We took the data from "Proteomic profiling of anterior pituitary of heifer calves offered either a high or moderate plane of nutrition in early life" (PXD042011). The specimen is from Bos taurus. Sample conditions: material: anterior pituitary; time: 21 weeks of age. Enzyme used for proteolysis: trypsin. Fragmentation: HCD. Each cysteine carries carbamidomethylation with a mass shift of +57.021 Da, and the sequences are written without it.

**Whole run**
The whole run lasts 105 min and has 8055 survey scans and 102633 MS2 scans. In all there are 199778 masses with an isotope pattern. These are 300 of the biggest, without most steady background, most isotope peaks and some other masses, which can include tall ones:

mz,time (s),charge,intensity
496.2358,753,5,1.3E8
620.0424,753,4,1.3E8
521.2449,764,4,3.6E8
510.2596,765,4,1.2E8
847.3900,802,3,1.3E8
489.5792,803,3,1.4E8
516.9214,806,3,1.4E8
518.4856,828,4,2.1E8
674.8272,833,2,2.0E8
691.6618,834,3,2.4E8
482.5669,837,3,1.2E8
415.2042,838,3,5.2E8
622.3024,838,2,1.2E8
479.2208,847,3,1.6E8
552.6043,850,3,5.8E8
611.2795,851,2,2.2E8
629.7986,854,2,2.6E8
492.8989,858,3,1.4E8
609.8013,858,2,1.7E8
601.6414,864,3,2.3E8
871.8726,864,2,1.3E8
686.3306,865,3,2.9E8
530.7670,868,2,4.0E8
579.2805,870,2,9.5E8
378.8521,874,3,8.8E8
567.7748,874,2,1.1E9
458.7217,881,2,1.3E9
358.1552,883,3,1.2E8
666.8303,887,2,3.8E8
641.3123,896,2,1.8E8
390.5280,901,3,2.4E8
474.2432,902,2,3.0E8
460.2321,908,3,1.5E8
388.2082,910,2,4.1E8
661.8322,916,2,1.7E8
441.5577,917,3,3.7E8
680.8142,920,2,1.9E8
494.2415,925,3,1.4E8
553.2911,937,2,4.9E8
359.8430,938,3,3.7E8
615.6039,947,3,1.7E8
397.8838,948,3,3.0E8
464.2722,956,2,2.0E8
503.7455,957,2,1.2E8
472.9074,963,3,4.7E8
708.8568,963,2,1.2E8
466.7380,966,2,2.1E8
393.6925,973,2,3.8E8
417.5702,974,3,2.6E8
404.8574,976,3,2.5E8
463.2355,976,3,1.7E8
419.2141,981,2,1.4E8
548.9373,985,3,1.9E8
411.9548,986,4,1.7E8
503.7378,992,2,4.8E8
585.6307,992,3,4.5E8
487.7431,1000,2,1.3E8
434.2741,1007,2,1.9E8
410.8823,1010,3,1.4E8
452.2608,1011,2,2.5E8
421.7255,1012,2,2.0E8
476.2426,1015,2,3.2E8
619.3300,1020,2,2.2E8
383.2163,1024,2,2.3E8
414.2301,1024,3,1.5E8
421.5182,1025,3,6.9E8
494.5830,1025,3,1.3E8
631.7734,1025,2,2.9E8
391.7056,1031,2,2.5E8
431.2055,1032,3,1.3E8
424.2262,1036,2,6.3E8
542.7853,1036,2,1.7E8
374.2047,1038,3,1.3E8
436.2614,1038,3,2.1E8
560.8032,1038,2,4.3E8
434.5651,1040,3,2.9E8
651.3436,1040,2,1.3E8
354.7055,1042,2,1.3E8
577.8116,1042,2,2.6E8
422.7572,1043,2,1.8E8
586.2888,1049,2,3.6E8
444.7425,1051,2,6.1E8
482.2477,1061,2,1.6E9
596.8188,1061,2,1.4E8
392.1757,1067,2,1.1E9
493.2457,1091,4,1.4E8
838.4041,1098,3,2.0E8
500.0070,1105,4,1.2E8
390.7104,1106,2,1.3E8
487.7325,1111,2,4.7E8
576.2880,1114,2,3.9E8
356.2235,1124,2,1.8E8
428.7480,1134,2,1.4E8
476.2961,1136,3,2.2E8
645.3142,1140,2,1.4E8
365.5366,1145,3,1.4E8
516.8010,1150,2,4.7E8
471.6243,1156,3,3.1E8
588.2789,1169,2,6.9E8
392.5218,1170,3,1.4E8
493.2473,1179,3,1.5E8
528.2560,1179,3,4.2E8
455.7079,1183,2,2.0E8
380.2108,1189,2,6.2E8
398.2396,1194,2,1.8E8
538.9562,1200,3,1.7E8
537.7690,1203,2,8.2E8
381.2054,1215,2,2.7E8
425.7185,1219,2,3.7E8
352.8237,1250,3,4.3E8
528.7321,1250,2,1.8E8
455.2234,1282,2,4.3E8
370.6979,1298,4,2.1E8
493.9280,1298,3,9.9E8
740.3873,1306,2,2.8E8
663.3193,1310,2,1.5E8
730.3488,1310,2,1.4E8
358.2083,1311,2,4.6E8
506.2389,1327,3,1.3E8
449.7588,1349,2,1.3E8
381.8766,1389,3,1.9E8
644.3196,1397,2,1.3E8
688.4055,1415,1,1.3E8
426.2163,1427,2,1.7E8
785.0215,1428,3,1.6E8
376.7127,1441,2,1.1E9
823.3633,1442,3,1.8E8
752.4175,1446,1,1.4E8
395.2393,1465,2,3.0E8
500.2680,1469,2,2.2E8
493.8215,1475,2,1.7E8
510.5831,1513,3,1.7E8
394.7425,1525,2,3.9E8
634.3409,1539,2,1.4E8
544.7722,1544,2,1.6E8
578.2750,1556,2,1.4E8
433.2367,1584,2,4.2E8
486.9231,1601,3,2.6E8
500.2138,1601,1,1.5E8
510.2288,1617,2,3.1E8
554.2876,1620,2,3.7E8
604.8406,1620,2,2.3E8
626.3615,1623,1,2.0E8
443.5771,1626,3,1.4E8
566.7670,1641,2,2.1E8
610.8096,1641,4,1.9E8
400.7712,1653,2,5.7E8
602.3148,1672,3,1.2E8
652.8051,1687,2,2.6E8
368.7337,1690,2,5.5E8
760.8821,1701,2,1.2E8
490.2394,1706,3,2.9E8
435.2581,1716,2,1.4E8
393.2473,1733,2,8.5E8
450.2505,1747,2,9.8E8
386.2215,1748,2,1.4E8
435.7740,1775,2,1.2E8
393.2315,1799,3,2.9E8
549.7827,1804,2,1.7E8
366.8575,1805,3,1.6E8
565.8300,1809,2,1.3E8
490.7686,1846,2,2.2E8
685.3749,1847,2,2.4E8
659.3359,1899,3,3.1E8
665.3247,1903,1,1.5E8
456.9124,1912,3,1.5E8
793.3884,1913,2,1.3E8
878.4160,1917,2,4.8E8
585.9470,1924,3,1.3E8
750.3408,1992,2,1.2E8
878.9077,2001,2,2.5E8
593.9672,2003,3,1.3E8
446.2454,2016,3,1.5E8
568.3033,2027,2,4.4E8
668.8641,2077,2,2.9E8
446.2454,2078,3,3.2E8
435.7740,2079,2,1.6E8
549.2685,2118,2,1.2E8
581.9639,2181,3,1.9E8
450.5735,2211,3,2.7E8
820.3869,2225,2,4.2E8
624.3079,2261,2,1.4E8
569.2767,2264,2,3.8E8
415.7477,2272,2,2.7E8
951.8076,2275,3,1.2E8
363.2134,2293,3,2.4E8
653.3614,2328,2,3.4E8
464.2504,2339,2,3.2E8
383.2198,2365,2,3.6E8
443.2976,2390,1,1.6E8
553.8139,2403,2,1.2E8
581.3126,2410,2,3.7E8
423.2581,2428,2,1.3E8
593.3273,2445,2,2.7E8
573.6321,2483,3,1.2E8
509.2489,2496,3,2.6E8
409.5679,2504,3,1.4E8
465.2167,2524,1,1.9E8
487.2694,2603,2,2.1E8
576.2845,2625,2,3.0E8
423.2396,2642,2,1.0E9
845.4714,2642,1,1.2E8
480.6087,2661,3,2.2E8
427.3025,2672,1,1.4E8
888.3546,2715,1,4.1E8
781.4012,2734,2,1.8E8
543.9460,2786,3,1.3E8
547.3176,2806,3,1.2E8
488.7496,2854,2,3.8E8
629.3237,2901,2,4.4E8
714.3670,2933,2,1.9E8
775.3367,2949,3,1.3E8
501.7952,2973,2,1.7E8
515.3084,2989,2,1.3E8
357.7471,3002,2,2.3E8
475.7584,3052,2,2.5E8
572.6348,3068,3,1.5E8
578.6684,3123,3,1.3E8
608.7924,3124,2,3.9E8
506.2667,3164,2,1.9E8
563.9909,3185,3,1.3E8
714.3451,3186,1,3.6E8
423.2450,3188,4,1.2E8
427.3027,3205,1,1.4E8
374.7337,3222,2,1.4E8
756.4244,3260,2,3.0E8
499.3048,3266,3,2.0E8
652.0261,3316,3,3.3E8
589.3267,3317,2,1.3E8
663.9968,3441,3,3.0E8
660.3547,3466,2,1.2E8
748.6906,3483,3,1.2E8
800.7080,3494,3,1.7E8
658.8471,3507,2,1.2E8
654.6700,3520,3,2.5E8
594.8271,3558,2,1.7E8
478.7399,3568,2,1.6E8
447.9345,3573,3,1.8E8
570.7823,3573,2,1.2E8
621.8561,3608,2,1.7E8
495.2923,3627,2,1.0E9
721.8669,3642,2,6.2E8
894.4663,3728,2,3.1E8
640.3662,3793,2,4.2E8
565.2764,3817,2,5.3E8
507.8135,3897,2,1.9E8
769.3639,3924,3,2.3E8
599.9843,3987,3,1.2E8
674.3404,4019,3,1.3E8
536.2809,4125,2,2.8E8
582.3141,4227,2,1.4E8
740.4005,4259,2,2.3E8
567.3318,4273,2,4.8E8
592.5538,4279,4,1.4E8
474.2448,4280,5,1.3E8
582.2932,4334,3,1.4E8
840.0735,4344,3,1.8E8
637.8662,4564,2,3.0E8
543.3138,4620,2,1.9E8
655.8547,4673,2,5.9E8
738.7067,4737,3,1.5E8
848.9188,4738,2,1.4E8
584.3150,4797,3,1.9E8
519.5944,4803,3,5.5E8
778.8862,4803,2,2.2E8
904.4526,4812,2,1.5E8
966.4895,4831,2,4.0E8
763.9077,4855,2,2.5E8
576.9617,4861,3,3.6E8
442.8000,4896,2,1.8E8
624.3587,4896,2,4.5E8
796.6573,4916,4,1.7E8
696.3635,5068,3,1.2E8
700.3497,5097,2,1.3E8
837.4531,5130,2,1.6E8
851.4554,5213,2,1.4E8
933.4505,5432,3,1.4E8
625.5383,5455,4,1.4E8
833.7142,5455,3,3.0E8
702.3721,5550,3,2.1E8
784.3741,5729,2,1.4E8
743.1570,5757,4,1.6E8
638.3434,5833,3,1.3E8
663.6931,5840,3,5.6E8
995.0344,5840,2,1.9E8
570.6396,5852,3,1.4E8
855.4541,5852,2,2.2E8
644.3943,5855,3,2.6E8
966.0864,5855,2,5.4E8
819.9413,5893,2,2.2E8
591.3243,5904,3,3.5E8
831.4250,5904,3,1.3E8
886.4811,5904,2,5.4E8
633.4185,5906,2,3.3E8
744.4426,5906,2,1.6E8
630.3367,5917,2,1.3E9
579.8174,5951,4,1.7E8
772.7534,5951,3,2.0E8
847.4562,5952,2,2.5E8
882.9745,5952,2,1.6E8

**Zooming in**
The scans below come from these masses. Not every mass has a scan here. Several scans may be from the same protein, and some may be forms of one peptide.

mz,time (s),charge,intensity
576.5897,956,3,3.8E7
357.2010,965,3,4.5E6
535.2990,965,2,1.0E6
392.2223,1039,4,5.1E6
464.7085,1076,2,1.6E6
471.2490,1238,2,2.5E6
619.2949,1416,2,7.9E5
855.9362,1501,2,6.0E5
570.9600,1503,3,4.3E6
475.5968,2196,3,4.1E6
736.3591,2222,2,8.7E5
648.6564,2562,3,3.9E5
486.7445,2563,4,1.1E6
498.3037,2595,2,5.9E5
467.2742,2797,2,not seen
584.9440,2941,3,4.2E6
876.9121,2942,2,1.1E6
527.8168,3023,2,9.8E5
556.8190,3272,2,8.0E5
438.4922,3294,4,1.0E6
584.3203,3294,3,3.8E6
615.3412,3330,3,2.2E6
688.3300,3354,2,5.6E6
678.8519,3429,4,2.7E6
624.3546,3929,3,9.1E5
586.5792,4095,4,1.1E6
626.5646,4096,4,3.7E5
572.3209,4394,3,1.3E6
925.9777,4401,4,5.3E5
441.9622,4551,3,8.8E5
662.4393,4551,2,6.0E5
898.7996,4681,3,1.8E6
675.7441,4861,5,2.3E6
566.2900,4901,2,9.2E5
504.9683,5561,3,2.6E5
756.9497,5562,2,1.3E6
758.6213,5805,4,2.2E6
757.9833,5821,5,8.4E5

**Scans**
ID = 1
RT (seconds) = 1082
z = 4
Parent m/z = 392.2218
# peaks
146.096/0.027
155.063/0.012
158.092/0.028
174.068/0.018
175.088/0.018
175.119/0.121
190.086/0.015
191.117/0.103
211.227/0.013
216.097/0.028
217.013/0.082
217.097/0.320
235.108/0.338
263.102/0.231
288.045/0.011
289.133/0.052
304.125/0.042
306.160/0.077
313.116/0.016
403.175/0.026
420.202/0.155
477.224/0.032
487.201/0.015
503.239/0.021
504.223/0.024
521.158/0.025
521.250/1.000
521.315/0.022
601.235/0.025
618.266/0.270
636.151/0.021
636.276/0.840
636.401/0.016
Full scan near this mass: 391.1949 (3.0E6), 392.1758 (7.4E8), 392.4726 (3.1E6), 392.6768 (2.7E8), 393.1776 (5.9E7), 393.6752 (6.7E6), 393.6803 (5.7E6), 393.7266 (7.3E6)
Possible identities: none found

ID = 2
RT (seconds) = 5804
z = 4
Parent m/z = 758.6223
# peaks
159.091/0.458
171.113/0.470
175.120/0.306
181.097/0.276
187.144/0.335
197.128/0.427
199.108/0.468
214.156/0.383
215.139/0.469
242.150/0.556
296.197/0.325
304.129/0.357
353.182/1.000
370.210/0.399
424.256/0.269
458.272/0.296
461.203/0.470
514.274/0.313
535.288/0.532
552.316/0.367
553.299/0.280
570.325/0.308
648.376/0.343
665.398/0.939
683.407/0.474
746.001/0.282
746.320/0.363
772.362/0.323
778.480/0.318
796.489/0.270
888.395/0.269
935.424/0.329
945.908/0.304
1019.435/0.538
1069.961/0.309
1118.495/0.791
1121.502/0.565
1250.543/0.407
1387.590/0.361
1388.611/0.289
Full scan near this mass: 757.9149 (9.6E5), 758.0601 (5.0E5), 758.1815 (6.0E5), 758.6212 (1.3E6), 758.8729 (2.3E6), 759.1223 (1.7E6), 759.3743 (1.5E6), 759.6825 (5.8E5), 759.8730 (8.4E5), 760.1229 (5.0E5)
Possible identities:
1) QLQVTLIPTFDSVAMHEWYEETHTR	0.99
Labelled peaks:
175.120 → y1
514.274 → y4
772.362 → y6
935.424 → y7
1121.502 → y8
1250.543 → y9
1387.590 → y10
888.395 → y14++
945.908 → y15++
1019.435 → y16++
1069.961 → y17++
1118.495 → y18++
746.001 → y18+++
242.150 → b2
370.210 → b3
570.325 → b5
683.407 → b6
796.489 → b7
353.182 → b3-NH3
552.316 → b5-H2O
553.299 → b5-NH3
665.398 → b6-H2O
778.480 → b7-H2O
214.156 → a2
171.113 → VA internal
181.097 → PT-H2O internal
187.144 → TL-CO internal
197.128 → TL-H2O internal
199.108 → PT internal
215.139 → TL internal
461.203 → PTFD internal
159.091 → W immonium

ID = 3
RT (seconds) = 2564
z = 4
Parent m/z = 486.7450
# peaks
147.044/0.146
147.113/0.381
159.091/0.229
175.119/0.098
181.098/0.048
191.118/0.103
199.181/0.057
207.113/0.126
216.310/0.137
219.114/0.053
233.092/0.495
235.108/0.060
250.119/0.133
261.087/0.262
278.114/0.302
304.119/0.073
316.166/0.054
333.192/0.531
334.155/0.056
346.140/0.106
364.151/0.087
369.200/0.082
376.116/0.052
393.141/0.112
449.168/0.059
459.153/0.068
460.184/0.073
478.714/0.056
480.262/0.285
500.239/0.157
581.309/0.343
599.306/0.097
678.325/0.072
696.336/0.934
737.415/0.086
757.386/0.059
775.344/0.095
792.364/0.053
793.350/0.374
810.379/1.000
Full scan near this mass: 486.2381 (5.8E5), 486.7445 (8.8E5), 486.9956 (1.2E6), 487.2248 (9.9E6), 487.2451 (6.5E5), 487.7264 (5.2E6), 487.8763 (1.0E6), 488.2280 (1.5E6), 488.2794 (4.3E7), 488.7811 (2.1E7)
Possible identities:
1) FATGFSHPLTQSAVMGHR	0.90
Labelled peaks:
175.119 → y1
369.200 → y3
500.239 → y4
599.306 → y5
757.386 → y7
219.114 → b2
191.118 → a2

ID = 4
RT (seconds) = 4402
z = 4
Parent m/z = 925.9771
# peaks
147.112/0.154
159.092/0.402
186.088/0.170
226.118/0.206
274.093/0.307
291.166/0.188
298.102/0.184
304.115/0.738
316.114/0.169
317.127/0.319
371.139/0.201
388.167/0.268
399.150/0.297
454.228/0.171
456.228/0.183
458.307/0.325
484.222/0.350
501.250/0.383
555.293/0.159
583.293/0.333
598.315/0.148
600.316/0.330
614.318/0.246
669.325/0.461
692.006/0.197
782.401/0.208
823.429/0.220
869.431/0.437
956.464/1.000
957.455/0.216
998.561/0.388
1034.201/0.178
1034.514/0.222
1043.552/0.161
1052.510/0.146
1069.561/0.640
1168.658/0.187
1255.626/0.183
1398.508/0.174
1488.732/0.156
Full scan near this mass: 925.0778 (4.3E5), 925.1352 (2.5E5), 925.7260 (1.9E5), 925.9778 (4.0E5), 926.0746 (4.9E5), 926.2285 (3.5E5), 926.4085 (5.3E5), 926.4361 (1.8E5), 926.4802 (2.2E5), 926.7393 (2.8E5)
Possible identities: no peptide assigned

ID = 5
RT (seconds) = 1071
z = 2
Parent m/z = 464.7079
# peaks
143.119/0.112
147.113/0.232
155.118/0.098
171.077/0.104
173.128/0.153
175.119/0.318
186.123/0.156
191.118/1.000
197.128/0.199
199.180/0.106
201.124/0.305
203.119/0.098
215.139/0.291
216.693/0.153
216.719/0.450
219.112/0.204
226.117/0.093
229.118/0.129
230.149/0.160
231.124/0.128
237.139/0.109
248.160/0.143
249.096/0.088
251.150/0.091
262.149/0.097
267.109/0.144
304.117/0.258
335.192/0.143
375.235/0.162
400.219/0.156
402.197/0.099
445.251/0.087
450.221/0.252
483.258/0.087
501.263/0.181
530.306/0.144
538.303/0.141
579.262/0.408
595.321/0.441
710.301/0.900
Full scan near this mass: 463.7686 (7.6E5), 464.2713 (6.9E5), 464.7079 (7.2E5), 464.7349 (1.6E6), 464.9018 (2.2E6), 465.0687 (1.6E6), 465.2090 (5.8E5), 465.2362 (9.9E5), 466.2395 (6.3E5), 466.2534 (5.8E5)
Possible identities:
1) AFMEDSTK	0.99
Labelled peaks:
147.113 → y1
248.160 → y2
335.192 → y3
450.221 → y4
579.262 → y5
710.301 → y6
219.112 → b2
230.149 → y2-H2O
191.118 → a2

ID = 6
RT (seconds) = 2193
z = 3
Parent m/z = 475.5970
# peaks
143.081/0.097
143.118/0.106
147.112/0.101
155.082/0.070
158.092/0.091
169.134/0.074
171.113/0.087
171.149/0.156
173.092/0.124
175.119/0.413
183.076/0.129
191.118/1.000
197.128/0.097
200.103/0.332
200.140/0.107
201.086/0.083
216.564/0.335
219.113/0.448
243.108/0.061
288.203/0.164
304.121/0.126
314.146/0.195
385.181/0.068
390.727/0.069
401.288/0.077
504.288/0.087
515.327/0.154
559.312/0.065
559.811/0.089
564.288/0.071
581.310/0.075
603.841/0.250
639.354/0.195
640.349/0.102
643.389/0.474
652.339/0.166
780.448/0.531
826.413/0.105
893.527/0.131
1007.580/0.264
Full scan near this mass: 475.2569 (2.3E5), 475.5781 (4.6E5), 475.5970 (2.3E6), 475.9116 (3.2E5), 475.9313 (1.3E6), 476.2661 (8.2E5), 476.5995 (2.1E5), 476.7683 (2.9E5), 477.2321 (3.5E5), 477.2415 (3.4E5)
Possible identities:
1) FAAQNLHQNLIR	0.99
Labelled peaks:
175.119 → y1
288.203 → y2
401.288 → y3
515.327 → y4
643.389 → y5
780.448 → y6
390.727 → y6++
893.527 → y7
1007.580 → y8
504.288 → y8++
603.841 → y10++
639.354 → y11++
219.113 → b2
158.092 → y1-NH3
559.811 → y9-NH3++
191.118 → a2
143.081 → AA internal
200.103 → AQ internal
243.108 → QN internal
314.146 → AQN internal
385.181 → AAQN internal

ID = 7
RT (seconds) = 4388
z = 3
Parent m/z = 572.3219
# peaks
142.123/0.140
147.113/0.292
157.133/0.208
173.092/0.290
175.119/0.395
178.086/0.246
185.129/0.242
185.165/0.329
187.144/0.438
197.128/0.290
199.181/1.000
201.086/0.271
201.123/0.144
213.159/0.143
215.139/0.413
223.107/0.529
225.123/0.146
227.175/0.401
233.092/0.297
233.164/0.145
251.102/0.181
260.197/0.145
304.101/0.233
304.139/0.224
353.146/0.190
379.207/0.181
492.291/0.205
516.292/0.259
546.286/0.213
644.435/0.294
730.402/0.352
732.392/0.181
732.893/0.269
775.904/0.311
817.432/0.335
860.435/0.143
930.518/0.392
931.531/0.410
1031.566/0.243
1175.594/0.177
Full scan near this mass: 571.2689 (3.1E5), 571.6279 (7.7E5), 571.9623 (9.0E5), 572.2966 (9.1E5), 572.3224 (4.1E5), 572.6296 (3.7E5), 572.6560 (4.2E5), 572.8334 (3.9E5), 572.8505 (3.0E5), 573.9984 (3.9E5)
Possible identities:
1) LIAELGSTSITHLGFR	0.99
Labelled peaks:
175.119 → y1
379.207 → y3
492.291 → y4
730.402 → y6
930.518 → y8
1031.566 → y9
516.292 → y9++
1175.594 → y11
227.175 → b2
199.181 → a2

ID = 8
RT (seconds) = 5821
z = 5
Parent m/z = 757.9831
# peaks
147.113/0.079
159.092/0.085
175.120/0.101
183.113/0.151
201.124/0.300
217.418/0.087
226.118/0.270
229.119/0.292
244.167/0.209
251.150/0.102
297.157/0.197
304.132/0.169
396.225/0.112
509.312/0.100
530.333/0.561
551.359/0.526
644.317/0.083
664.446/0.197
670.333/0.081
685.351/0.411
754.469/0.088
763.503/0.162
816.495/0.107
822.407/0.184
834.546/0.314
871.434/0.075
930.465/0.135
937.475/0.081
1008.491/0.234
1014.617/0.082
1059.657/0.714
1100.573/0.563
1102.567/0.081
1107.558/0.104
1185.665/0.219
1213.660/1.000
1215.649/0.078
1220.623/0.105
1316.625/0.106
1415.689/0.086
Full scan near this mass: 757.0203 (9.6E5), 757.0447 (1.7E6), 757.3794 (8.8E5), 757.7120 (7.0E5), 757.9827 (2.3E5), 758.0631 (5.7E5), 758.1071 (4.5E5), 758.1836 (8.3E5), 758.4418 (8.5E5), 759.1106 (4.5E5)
Possible identities:
1) LDMYVLHPPSAATTDHTLASVCALLVWHPAGPSEK selected as M+1	0.60
2) something unlisted	0.40
Labelled peaks:
147.113 → y1
685.351 → y7
822.407 → y8
1008.491 → y9
1107.558 → y10
229.119 → b2
201.124 → a2
226.118 → PAG internal
159.092 → W immonium

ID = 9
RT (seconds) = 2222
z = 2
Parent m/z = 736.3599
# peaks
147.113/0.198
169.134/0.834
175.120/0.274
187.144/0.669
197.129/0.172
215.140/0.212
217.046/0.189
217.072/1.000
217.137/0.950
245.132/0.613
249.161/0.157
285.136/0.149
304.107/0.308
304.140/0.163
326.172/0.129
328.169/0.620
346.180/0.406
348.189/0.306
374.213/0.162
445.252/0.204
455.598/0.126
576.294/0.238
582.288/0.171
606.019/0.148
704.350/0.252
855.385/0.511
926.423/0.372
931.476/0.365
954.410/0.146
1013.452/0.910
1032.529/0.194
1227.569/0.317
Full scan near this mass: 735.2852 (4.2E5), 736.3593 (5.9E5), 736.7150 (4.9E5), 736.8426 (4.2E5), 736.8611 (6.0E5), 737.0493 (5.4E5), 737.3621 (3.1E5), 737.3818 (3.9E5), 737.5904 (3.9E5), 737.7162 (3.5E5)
Possible identities:
1) IMTISAGDTYASNK	0.99
Labelled peaks:
147.113 → y1
348.189 → y3
582.288 → y5
855.385 → y8
926.423 → y9
1013.452 → y10
245.132 → b2
346.180 → b3
328.169 → b3-H2O
217.137 → a2
187.144 → TI-CO internal
197.129 → TI-H2O internal
215.140 → TI internal

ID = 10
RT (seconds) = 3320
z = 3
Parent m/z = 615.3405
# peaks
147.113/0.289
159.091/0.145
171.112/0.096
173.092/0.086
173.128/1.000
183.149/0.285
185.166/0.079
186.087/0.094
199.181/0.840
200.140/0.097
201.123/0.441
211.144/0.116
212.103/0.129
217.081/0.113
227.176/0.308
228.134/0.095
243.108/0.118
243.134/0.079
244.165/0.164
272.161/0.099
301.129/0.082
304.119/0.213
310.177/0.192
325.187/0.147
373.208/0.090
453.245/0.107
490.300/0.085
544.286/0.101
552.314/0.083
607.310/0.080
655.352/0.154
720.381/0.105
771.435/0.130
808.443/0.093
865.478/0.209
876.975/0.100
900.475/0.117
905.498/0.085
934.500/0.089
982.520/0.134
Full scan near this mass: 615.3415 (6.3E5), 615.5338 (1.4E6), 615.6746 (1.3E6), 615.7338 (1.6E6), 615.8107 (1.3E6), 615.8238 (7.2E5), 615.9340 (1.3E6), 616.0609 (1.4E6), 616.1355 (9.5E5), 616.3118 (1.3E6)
Possible identities:
1) LILTHSWQGTGQVIYK	0.90
Labelled peaks:
147.113 → y1
310.177 → y2
865.478 → y8
227.176 → b2
199.181 → a2
159.091 → W immonium

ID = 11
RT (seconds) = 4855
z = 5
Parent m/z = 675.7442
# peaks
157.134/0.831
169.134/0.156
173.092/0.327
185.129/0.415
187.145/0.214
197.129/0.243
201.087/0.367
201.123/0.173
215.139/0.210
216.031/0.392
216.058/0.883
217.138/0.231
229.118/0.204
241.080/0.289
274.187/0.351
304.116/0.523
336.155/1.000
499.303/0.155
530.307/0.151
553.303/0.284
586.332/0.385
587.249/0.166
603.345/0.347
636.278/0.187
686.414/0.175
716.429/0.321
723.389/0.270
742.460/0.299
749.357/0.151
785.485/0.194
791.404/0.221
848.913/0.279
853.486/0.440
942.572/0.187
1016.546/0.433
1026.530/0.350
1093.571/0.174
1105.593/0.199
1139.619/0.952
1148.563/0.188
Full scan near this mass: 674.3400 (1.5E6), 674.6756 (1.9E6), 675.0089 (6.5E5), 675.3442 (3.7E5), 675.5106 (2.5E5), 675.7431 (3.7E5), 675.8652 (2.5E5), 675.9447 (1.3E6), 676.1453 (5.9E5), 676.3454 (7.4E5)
Possible identities:
1) ALAYQHSPSTYIDLAVDEHGLWAIHSGPGIR	0.60
2) something unlisted	0.40
Labelled peaks:
499.303 → y5
586.332 → y6
723.389 → y7
185.129 → b2
157.134 → a2

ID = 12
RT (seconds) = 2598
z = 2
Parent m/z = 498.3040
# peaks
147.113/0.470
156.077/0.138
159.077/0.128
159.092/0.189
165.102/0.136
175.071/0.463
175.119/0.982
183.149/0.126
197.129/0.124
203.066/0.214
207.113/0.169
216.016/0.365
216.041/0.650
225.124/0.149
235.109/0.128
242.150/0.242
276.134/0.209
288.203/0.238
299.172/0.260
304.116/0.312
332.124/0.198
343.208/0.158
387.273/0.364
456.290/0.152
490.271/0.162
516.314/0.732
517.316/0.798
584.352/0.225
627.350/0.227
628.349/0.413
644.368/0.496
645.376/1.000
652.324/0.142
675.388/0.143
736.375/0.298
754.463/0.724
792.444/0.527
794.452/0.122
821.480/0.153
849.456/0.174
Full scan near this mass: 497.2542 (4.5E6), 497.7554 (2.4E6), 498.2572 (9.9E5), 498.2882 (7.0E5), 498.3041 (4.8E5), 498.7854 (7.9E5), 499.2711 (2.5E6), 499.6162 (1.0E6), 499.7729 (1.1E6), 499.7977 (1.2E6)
Possible identities:
1) LQGLQIPAR	0.99
Labelled peaks:
175.119 → y1
343.208 → y3
456.290 → y4
584.352 → y5
754.463 → y7
242.150 → b2
299.172 → b3
821.480 → b8
225.124 → b2-NH3

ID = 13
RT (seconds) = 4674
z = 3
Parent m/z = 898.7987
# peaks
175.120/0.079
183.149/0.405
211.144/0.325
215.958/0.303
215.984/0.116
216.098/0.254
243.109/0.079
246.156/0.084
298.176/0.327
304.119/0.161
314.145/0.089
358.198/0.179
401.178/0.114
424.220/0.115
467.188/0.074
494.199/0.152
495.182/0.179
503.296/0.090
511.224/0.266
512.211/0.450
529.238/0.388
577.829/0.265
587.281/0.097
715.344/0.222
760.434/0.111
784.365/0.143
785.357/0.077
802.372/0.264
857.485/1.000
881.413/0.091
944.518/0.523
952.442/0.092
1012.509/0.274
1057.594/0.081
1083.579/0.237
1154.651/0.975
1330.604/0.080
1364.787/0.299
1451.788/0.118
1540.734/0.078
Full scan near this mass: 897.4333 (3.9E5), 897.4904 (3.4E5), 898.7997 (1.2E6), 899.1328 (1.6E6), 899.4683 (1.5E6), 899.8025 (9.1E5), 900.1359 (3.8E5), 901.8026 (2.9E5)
Possible identities:
1) NTNAGAPPGTAYQSPLPLSPGSLSAVAR	0.99
Labelled peaks:
175.120 → y1
246.156 → y2
503.296 → y5
760.434 → y8
857.485 → y9
944.518 → y10
1057.594 → y11
1154.651 → y12
577.829 → y12++
1364.787 → y14
1083.579 → y22++
216.098 → b2
401.178 → b4
529.238 → b6
881.413 → b10
952.442 → b11
1330.604 → b14
1540.734 → b16
511.224 → b6-H2O
512.211 → b6-NH3
183.149 → PL-CO internal
211.144 → PL internal
243.109 → NAG internal
298.176 → SPL internal
314.145 → NAGA internal
424.220 → PPGTA internal
587.281 → PPGTAY internal

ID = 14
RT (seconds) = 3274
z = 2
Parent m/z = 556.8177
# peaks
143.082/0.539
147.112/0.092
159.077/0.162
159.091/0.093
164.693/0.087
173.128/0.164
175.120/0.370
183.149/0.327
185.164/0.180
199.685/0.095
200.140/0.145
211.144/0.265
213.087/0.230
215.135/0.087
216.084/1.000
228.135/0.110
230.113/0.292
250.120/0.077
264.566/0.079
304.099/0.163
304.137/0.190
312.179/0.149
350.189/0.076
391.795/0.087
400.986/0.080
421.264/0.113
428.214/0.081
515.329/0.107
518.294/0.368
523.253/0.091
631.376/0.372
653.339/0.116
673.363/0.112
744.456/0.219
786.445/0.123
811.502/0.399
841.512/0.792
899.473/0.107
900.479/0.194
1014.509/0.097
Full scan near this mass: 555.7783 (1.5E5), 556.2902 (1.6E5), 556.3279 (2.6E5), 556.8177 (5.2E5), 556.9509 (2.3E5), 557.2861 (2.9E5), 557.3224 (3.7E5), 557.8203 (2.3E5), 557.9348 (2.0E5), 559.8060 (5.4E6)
Possible identities:
1) AAEPLLTLER	0.95
Labelled peaks:
175.120 → y1
518.294 → y4
631.376 → y5
744.456 → y6
841.512 → y7
421.264 → y7++
143.082 → b2

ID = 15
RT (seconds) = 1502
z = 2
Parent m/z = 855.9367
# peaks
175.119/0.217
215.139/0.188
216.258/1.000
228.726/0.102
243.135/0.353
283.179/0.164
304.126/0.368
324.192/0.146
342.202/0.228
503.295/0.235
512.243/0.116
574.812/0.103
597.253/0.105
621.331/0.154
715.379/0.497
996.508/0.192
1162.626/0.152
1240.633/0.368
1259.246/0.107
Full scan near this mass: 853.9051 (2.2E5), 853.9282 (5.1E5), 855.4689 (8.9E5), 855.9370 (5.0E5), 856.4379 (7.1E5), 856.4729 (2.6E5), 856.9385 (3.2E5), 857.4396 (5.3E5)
Possible identities:
1) ELVEPGKQDPDSLQR	0.90
Labelled peaks:
175.119 → y1
503.295 → y4
715.379 → y6
1240.633 → y11
243.135 → b2
342.202 → b3
996.508 → b9
324.192 → b3-H2O
215.139 → a2
283.179 → PGK internal

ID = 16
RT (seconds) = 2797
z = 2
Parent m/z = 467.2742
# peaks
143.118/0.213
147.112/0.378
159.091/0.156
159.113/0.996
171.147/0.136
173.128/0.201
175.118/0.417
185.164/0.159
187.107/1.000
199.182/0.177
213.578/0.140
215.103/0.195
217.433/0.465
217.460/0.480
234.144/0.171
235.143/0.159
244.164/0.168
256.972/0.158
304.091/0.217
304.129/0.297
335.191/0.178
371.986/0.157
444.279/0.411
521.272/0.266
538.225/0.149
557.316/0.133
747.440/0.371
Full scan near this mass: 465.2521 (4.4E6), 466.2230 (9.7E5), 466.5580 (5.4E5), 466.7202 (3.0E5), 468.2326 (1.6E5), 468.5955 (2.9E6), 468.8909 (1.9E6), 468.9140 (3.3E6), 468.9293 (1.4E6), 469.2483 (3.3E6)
Possible identities:
1) SVIIWTSK	0.98
Labelled peaks:
147.112 → y1
234.144 → y2
335.191 → y3
521.272 → y4
747.440 → y6
187.107 → b2
159.113 → a2
159.091 → W immonium

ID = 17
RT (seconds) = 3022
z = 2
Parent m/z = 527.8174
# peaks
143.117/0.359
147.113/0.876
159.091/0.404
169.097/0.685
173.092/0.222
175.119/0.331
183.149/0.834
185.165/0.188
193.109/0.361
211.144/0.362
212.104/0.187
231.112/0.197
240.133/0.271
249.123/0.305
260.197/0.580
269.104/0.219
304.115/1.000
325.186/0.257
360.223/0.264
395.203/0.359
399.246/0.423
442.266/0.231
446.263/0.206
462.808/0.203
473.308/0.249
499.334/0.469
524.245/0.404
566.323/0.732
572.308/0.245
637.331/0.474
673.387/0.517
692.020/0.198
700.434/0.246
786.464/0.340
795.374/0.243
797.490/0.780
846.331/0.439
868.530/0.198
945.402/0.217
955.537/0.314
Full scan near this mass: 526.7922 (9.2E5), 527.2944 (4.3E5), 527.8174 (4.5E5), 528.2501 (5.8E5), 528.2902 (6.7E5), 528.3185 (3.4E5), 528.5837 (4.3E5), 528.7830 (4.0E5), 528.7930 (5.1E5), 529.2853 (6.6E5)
Possible identities:
1) VSAPNLLNVK	0.99
Labelled peaks:
147.113 → y1
360.223 → y3
473.308 → y4
700.434 → y6
797.490 → y7
399.246 → y7++
868.530 → y8
169.097 → b2-H2O
240.133 → b3-H2O
325.186 → PNL internal

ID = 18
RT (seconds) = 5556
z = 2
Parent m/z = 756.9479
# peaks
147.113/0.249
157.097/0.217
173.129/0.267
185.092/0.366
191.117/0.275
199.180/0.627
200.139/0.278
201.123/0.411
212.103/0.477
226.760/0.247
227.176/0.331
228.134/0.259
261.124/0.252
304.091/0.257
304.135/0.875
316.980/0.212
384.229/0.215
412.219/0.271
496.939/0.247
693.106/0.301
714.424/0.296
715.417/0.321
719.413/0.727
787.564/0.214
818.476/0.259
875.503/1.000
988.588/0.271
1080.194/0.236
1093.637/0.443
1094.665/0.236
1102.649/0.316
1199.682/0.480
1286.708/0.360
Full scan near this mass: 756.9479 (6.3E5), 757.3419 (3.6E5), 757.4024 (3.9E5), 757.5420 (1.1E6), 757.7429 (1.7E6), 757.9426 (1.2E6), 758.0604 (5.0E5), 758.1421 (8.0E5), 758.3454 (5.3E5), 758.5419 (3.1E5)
Possible identities:
1) LISPNLGVVFLNAR	0.99
Labelled peaks:
719.413 → y6
818.476 → y7
875.503 → y8
988.588 → y9
1102.649 → y10
1199.682 → y11
1286.708 → y12
227.176 → b2
199.180 → a2
412.219 → ISPN internal

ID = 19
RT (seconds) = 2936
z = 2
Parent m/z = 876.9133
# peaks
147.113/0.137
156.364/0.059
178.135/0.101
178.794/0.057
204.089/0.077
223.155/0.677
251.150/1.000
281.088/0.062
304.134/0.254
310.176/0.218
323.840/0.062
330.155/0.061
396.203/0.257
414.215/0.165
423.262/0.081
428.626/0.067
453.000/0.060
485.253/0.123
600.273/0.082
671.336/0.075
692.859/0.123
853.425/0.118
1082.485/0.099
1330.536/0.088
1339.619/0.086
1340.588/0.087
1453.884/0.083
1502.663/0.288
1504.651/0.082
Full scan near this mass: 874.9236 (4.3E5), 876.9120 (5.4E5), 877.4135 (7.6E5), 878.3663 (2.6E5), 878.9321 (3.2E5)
Possible identities:
1) HLYAWNDGNQMIYK	0.99
Labelled peaks:
147.113 → y1
310.176 → y2
423.262 → y3
853.425 → y7
1082.485 → y9
1339.619 → y11
1502.663 → y12
251.150 → b2
414.215 → b3
485.253 → b4
671.336 → b5
600.273 → b10++
396.203 → b3-H2O
223.155 → a2

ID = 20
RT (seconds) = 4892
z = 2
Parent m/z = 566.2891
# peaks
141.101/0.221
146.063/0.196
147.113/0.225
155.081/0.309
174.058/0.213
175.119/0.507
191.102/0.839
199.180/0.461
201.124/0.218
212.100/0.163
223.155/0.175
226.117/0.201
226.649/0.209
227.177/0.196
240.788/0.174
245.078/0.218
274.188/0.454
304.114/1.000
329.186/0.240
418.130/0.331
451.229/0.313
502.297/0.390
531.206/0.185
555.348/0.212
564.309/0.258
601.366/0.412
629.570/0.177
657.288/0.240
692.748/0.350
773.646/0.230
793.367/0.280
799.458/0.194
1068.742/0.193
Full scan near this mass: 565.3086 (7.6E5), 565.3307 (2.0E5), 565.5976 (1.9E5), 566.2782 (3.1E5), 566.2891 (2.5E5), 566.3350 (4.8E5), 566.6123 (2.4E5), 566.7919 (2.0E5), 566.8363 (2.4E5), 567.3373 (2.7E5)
Possible identities:
1) [+42.0106]-MEDLVVEVR	0.99
Labelled peaks:
175.119 → y1
274.188 → y2
502.297 → y4
601.366 → y5
174.058 → b1
418.130 → b3
531.206 → b4
146.063 → a1

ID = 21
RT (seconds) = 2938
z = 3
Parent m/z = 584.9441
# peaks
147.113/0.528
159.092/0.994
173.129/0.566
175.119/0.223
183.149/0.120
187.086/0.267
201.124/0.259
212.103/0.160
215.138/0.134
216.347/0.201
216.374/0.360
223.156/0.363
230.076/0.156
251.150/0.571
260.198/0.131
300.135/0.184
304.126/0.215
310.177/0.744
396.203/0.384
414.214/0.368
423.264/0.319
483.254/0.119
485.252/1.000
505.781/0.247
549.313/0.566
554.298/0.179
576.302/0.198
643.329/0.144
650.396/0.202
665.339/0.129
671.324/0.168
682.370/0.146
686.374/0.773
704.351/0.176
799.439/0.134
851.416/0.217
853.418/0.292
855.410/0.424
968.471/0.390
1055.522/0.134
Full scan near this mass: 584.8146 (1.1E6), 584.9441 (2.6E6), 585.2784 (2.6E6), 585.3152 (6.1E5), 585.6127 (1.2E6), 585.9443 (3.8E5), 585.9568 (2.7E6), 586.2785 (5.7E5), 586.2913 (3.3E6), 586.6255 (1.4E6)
Same neutral mass as scan 19, in a different charge state and at about the same time. Shared peaks include scan 19's b2, b3, b4, b5, y1, y2, y3 and y7.
Possible identities:
1) HLYAWNDGNQMIYK	0.99
Labelled peaks:
147.113 → y1
310.177 → y2
423.264 → y3
554.298 → y4
682.370 → y5
853.418 → y7
251.150 → b2
414.214 → b3
485.252 → b4
671.324 → b5
665.339 → y5-NH3
396.203 → b3-H2O
223.156 → a2
230.076 → ND internal
159.092 → W immonium

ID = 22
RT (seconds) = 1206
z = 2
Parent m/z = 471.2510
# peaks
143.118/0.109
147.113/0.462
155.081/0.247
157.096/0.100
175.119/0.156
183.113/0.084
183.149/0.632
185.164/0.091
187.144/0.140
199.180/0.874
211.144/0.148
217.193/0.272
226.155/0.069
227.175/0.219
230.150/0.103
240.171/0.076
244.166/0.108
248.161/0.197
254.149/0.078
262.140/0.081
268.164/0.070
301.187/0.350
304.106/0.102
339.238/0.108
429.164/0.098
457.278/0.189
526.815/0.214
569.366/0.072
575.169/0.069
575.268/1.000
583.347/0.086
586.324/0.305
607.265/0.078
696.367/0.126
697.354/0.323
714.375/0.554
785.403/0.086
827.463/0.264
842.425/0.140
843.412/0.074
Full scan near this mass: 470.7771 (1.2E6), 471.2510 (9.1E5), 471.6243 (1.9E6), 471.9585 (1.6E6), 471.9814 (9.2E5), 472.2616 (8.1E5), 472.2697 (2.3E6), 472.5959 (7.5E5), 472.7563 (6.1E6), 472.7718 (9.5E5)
Possible identities:
1) VGPIPSEDK	0.99
Labelled peaks:
147.113 → y1
262.140 → y2
575.268 → y5
785.403 → y7
842.425 → y8
157.096 → b2
254.149 → b3
226.155 → a3
268.164 → GPI internal
429.164 → PSED internal
Probably co-isolated: ILQEGVGPK/2 at m/z 470.78, with b2 227.175, y2 244.166, y3 301.187, y5 457.278, y7 714.375, y8 827.463

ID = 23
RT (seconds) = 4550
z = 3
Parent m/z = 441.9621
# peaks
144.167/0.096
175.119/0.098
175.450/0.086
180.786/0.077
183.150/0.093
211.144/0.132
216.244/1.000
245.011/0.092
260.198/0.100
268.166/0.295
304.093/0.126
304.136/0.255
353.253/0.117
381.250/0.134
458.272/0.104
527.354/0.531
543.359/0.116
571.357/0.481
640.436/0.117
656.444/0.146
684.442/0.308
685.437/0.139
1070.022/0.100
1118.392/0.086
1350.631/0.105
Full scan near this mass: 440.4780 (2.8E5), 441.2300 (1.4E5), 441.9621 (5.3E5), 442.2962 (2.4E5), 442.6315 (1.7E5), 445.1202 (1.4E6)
Possible identities:
1) RITSLILPGIIK	0.90
Labelled peaks:
260.198 → y2
527.354 → y5
640.436 → y6
458.272 → b4
571.357 → b5
684.442 → b6
543.359 → a5
656.444 → a6
268.166 → LPG internal
381.250 → ILPG internal

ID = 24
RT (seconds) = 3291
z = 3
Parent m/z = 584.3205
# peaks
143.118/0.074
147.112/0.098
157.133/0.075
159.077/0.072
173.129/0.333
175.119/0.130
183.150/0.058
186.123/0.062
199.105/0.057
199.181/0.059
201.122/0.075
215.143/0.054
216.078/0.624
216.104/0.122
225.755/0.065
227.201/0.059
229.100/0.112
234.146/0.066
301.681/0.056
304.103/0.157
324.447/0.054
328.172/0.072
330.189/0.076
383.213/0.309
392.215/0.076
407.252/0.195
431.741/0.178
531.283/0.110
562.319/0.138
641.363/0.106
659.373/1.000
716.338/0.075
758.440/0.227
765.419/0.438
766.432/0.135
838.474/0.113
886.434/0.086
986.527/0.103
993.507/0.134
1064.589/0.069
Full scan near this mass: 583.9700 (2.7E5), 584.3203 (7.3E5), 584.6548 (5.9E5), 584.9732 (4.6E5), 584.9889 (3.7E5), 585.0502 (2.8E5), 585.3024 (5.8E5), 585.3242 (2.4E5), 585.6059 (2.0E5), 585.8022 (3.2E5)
Possible identities:
1) RIHLMNPMVPGLTGSK	0.99
Labelled peaks:
147.112 → y1
234.146 → y2
392.215 → y4
562.319 → y6
659.373 → y7
330.189 → y7++
758.440 → y8
986.527 → y10
407.252 → b3
765.419 → b6
383.213 → b6++
431.741 → b7++
993.507 → b8
641.363 → y7-H2O
159.077 → TG internal
229.100 → PM internal
328.172 → PMV internal

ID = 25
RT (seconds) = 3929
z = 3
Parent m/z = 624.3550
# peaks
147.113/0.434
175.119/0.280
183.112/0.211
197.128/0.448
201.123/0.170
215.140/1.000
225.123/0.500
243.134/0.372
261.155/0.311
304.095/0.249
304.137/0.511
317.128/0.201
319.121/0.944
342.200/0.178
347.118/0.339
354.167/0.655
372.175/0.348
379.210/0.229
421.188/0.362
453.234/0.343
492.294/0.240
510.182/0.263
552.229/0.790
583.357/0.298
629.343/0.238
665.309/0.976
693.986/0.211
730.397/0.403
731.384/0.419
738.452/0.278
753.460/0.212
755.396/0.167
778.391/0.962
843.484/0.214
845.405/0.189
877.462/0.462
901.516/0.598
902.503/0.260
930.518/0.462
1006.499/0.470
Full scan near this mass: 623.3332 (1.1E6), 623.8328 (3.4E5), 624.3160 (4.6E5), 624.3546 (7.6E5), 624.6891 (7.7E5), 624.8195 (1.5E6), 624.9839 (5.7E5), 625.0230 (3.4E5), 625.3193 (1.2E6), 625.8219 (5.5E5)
Relative to scan 7, the neutral mass is about 156.10 Da heavier. Recurring here: that scan's y1, y3, y4, y6 and y8.
Possible identities:
1) RLIAELGSTSITHLGFR	0.99
Labelled peaks:
175.119 → y1
379.210 → y3
492.294 → y4
730.397 → y6
843.484 → y7
930.518 → y8
583.357 → b5
753.460 → b7
Probably co-isolated: ELEVLLMCNK/2 at m/z 624.82, with y1 147.113, b2 243.134, y2 261.155, b3 372.175, y3 421.188, y4 552.229, y5 665.309, y6 778.391, y7 877.462

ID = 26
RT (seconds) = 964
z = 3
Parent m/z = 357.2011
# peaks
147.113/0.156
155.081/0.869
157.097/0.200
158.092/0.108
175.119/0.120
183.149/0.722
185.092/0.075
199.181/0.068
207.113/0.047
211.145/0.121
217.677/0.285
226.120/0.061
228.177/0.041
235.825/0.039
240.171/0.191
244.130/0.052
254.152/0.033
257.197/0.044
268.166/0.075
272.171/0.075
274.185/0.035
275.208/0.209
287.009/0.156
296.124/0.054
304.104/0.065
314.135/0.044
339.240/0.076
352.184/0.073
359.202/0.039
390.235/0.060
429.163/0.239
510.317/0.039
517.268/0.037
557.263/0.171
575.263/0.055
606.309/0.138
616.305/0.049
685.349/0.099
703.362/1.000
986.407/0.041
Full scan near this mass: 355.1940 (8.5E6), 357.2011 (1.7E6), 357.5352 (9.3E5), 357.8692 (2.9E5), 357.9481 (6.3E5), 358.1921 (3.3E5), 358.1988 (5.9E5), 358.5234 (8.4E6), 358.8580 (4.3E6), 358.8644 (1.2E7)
Against scan 22, the neutral mass is about 128.09 Da heavier. Shared peaks include scan 22's b2, b3 and y1. Moved by the same mass: scan 22's y2 to 390.235 (y3 here), y5 to 703.362 (y6 here).
Possible identities:
1) VGPIPSEDKK	0.99
Labelled peaks:
147.113 → y1
275.208 → y2
390.235 → y3
606.309 → y5
703.362 → y6
352.184 → y6++
157.097 → b2
254.152 → b3
257.197 → y2-H2O
685.349 → y6-H2O
268.166 → GPI internal
296.124 → PSE-H2O internal
314.135 → PSE internal
429.163 → PSED internal

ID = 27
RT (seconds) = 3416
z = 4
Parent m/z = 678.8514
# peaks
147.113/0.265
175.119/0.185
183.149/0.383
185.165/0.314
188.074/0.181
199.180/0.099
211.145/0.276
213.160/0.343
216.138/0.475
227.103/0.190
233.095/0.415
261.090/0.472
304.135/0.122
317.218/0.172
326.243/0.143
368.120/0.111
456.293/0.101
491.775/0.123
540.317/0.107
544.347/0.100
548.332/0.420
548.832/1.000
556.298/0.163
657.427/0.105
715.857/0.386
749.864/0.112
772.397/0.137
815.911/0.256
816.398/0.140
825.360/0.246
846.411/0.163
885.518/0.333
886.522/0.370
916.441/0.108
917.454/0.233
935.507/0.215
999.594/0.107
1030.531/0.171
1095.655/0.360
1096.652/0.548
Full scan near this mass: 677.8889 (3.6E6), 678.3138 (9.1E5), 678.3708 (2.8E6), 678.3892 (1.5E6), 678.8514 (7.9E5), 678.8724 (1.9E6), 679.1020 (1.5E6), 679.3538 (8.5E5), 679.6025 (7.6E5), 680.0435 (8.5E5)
Possible identities:
1) VLRPPGGGSNFSLGFDEPTEQPVRR	0.90
Labelled peaks:
175.119 → y1
491.775 → y8++
556.298 → y9++
715.857 → y12++
772.397 → y13++
815.911 → y14++
213.160 → b2
935.507 → b10
185.165 → a2

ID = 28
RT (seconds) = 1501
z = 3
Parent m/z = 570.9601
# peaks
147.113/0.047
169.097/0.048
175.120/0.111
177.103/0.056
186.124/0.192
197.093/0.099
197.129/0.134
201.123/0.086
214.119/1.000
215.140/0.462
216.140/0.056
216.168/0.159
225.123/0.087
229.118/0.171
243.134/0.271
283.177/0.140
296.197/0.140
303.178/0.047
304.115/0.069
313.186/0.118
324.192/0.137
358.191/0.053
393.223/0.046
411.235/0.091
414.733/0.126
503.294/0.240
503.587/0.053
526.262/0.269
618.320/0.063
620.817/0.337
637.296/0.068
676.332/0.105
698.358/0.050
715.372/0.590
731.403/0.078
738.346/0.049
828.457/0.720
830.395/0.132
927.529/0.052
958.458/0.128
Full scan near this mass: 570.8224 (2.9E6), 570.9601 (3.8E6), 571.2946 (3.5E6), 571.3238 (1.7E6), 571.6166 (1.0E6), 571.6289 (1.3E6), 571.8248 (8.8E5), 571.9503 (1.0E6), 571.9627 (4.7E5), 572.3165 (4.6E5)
The same neutral mass as scan 15, at another charge and at about the same time. The peaks in common include scan 15's b2, y1, y4 and y6.
Possible identities:
1) ELVEPGKQDPDSLQR	0.99
Labelled peaks:
175.120 → y1
303.178 → y2
503.294 → y4
618.320 → y5
715.372 → y6
358.191 → y6++
830.395 → y7
958.458 → y8
620.817 → y11++
243.134 → b2
676.332 → y12-H2O++
225.123 → b2-H2O
324.192 → b3-H2O
215.140 → a2
186.124 → GK internal
201.123 → SL internal
229.118 → VE internal
283.177 → PGK internal
411.235 → PGKQ internal
526.262 → PGKQD internal

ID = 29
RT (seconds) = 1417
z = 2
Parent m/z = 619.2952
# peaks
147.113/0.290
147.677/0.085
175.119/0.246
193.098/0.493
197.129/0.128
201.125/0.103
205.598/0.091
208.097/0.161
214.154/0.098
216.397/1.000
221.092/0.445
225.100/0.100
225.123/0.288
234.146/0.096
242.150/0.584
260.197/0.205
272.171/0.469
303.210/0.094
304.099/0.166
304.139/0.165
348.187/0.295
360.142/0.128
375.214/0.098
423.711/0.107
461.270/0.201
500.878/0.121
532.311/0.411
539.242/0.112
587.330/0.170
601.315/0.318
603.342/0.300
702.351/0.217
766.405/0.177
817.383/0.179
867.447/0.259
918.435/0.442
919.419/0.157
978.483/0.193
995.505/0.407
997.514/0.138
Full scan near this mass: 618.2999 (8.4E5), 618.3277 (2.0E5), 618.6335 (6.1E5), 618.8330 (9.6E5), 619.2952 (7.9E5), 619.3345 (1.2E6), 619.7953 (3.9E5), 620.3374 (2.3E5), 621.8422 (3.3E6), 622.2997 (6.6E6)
Possible identities:
1) GYVTDDGQGLGR	0.99
Labelled peaks:
175.119 → y1
587.330 → y6
702.351 → y7
817.383 → y8
918.435 → y9
221.092 → b2
193.098 → a2

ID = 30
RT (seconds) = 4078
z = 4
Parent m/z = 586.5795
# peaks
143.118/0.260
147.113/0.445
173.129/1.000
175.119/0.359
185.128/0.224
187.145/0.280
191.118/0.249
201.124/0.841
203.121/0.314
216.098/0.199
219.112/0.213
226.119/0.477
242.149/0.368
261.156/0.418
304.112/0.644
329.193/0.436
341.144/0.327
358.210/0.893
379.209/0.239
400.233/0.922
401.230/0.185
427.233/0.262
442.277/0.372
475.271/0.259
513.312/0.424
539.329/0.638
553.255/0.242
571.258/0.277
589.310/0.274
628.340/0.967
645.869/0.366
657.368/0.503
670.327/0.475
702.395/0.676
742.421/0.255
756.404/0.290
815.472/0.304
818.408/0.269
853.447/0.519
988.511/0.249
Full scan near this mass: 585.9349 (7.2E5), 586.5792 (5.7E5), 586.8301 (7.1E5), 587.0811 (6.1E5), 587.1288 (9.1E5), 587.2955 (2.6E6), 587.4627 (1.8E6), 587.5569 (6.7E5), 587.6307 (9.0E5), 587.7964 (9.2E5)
Possible identities:
1) LQHLGFLREPVVTPQDLAGPR	0.99
Labelled peaks:
175.119 → y1
329.193 → y3
400.233 → y4
513.312 → y5
628.340 → y6
756.404 → y7
853.447 → y8
427.233 → y8++
242.149 → b2
379.209 → b3
645.869 → b11++
475.271 → b4-NH3
226.119 → AGP internal
341.144 → PQD internal

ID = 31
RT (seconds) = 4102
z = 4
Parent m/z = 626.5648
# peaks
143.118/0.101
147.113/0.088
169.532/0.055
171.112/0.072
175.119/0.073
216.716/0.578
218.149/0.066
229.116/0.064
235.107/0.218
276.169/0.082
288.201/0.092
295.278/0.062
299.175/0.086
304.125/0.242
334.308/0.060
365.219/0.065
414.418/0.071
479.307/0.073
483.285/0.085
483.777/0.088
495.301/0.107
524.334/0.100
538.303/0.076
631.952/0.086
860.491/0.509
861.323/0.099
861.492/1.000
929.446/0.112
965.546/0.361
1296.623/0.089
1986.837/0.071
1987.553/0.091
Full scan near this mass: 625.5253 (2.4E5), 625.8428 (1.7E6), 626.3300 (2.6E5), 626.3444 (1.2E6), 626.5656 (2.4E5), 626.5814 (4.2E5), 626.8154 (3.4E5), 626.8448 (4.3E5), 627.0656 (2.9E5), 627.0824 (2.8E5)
Possible identities: no confident match

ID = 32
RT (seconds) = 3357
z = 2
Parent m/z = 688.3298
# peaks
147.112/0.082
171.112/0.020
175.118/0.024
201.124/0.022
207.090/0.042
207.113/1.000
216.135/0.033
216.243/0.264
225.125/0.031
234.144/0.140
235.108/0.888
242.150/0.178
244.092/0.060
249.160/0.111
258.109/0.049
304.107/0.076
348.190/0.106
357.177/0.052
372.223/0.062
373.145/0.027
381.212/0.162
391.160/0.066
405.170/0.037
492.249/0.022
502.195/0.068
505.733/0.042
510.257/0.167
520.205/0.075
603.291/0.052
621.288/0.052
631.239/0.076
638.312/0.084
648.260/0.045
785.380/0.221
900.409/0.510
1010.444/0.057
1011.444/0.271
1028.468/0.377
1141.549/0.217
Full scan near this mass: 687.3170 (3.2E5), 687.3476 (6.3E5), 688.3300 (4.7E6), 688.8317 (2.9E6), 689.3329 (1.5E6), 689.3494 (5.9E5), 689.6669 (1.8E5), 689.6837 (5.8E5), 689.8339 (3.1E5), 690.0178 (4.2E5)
Possible identities:
1) AYIQDFQEFSK	0.99
Labelled peaks:
147.112 → y1
234.144 → y2
381.212 → y3
510.257 → y4
638.312 → y5
785.380 → y6
900.409 → y7
1028.468 → y8
1141.549 → y9
235.108 → b2
348.190 → b3
216.135 → y2-H2O
492.249 → y4-H2O
621.288 → y5-NH3
1011.444 → y8-NH3
505.733 → y8-H2O++
207.113 → a2
242.150 → IQ internal
244.092 → QD internal
258.109 → QE internal
357.177 → IQD internal
391.160 → QDF internal
520.205 → DFQE internal

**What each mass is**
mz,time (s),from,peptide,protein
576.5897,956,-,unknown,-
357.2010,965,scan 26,VGPIPSEDKK,FMR1
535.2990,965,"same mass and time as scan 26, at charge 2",VGPIPSEDKK,FMR1
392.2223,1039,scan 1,unknown,-
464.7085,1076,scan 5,AFMEDSTK,OLFML1
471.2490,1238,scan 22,VGPIPSEDK,FMR1
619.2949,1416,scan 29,GYVTDDGQGLGR,FMR1
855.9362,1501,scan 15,ELVEPGKQDPDSLQR,FDPS
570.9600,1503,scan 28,ELVEPGKQDPDSLQR,FDPS
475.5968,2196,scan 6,FAAQNLHQNLIR,ILKAP
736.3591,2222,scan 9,IMTISAGDTYASNK,PKP2
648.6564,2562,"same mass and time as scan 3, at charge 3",FATGFSHPLTQSAVMGHR,CYBC1
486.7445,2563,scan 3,FATGFSHPLTQSAVMGHR,CYBC1
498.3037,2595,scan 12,LQGLQIPAR,IFT122
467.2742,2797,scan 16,SVIIWTSK,IFT122
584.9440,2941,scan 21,HLYAWNDGNQMIYK,OLFML1
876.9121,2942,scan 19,HLYAWNDGNQMIYK,OLFML1
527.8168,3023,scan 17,VSAPNLLNVK,NEMF
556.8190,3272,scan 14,AAEPLLTLER,NEMF
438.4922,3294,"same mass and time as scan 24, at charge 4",RIHLMNPMVPGLTGSK,YARS1
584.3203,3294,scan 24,RIHLMNPMVPGLTGSK,YARS1
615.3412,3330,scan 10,LILTHSWQGTGQVIYK,OLFML1
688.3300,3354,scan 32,AYIQDFQEFSK,OLFML1
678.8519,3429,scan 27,VLRPPGGGSNFSLGFDEPTEQPVRR,JPT1
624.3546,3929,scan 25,RLIAELGSTSITHLGFR,FAM3C
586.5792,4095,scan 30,LQHLGFLREPVVTPQDLAGPR,a variant or close relative of MAP1S
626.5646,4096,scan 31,unknown,-
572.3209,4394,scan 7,LIAELGSTSITHLGFR,FAM3C
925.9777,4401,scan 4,unknown,-
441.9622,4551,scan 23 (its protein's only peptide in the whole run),RITSLILPGIIK,GUCY1A1 (rests on one peptide)
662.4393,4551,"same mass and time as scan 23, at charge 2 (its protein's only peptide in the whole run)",RITSLILPGIIK,GUCY1A1 (rests on one peptide)
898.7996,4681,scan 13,NTNAGAPPGTAYQSPLPLSPGSLSAVAR,OGDH
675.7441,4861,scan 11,ALAYQHSPSTYIDLAVDEHGLWAIHSGPGIR (uncertain),"OLFML1, if the peptide is right"
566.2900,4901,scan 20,[+42.0106]-MEDLVVEVR,FMR1
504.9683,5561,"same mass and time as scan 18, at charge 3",LISPNLGVVFLNAR,MAP1S
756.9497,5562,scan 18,LISPNLGVVFLNAR,MAP1S
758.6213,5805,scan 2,QLQVTLIPTFDSVAMHEWYEETHTR,MAP1S
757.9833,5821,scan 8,LDMYVLHPPSAATTDHTLASVCALLVWHPAGPSEK selected as M+1 (uncertain),"MAP1S, if the peptide is right"

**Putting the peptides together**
- Scans 2, 18 and 30: 3 peptides of Microtubule-associated protein 1S (MAP1S, A6QQ70) or of its close relatives. Scan 8 may belong here too.
- Scans 5, 10, 19, 21 and 32: 4 peptides of Olfactomedin like 1 (OLFML1, F1N583). These scans cover residues 55-65, 194-201, 207-222 and 379-392 of its 402 residues. Scan 11 may belong here too.
- Scans 7 and 25: 2 peptides of Protein FAM3C (FAM3C, A5PKI3). These scans cover residues 163-179 of its 227 residues.
- Scans 12 and 16: 2 peptides of Intraflagellar transport protein 122 homolog (IFT122, A0AAA9SFN2). These scans cover residues 76-83 and 1057-1065 of its 1276 residues.
- Scans 14 and 17: 2 peptides of Ribosome quality control complex subunit NEMF (NEMF, A0A3Q1MSI2). These scans cover residues 160-169 and 1066-1075 of its 1077 residues.
- Scans 20, 22, 26 and 29: 4 peptides of Fragile X messenger ribonucleoprotein 1 (FMR1, A0A3Q1LTC7). These scans cover residues 189-197, 533-542 and 648-659 of its 820 residues.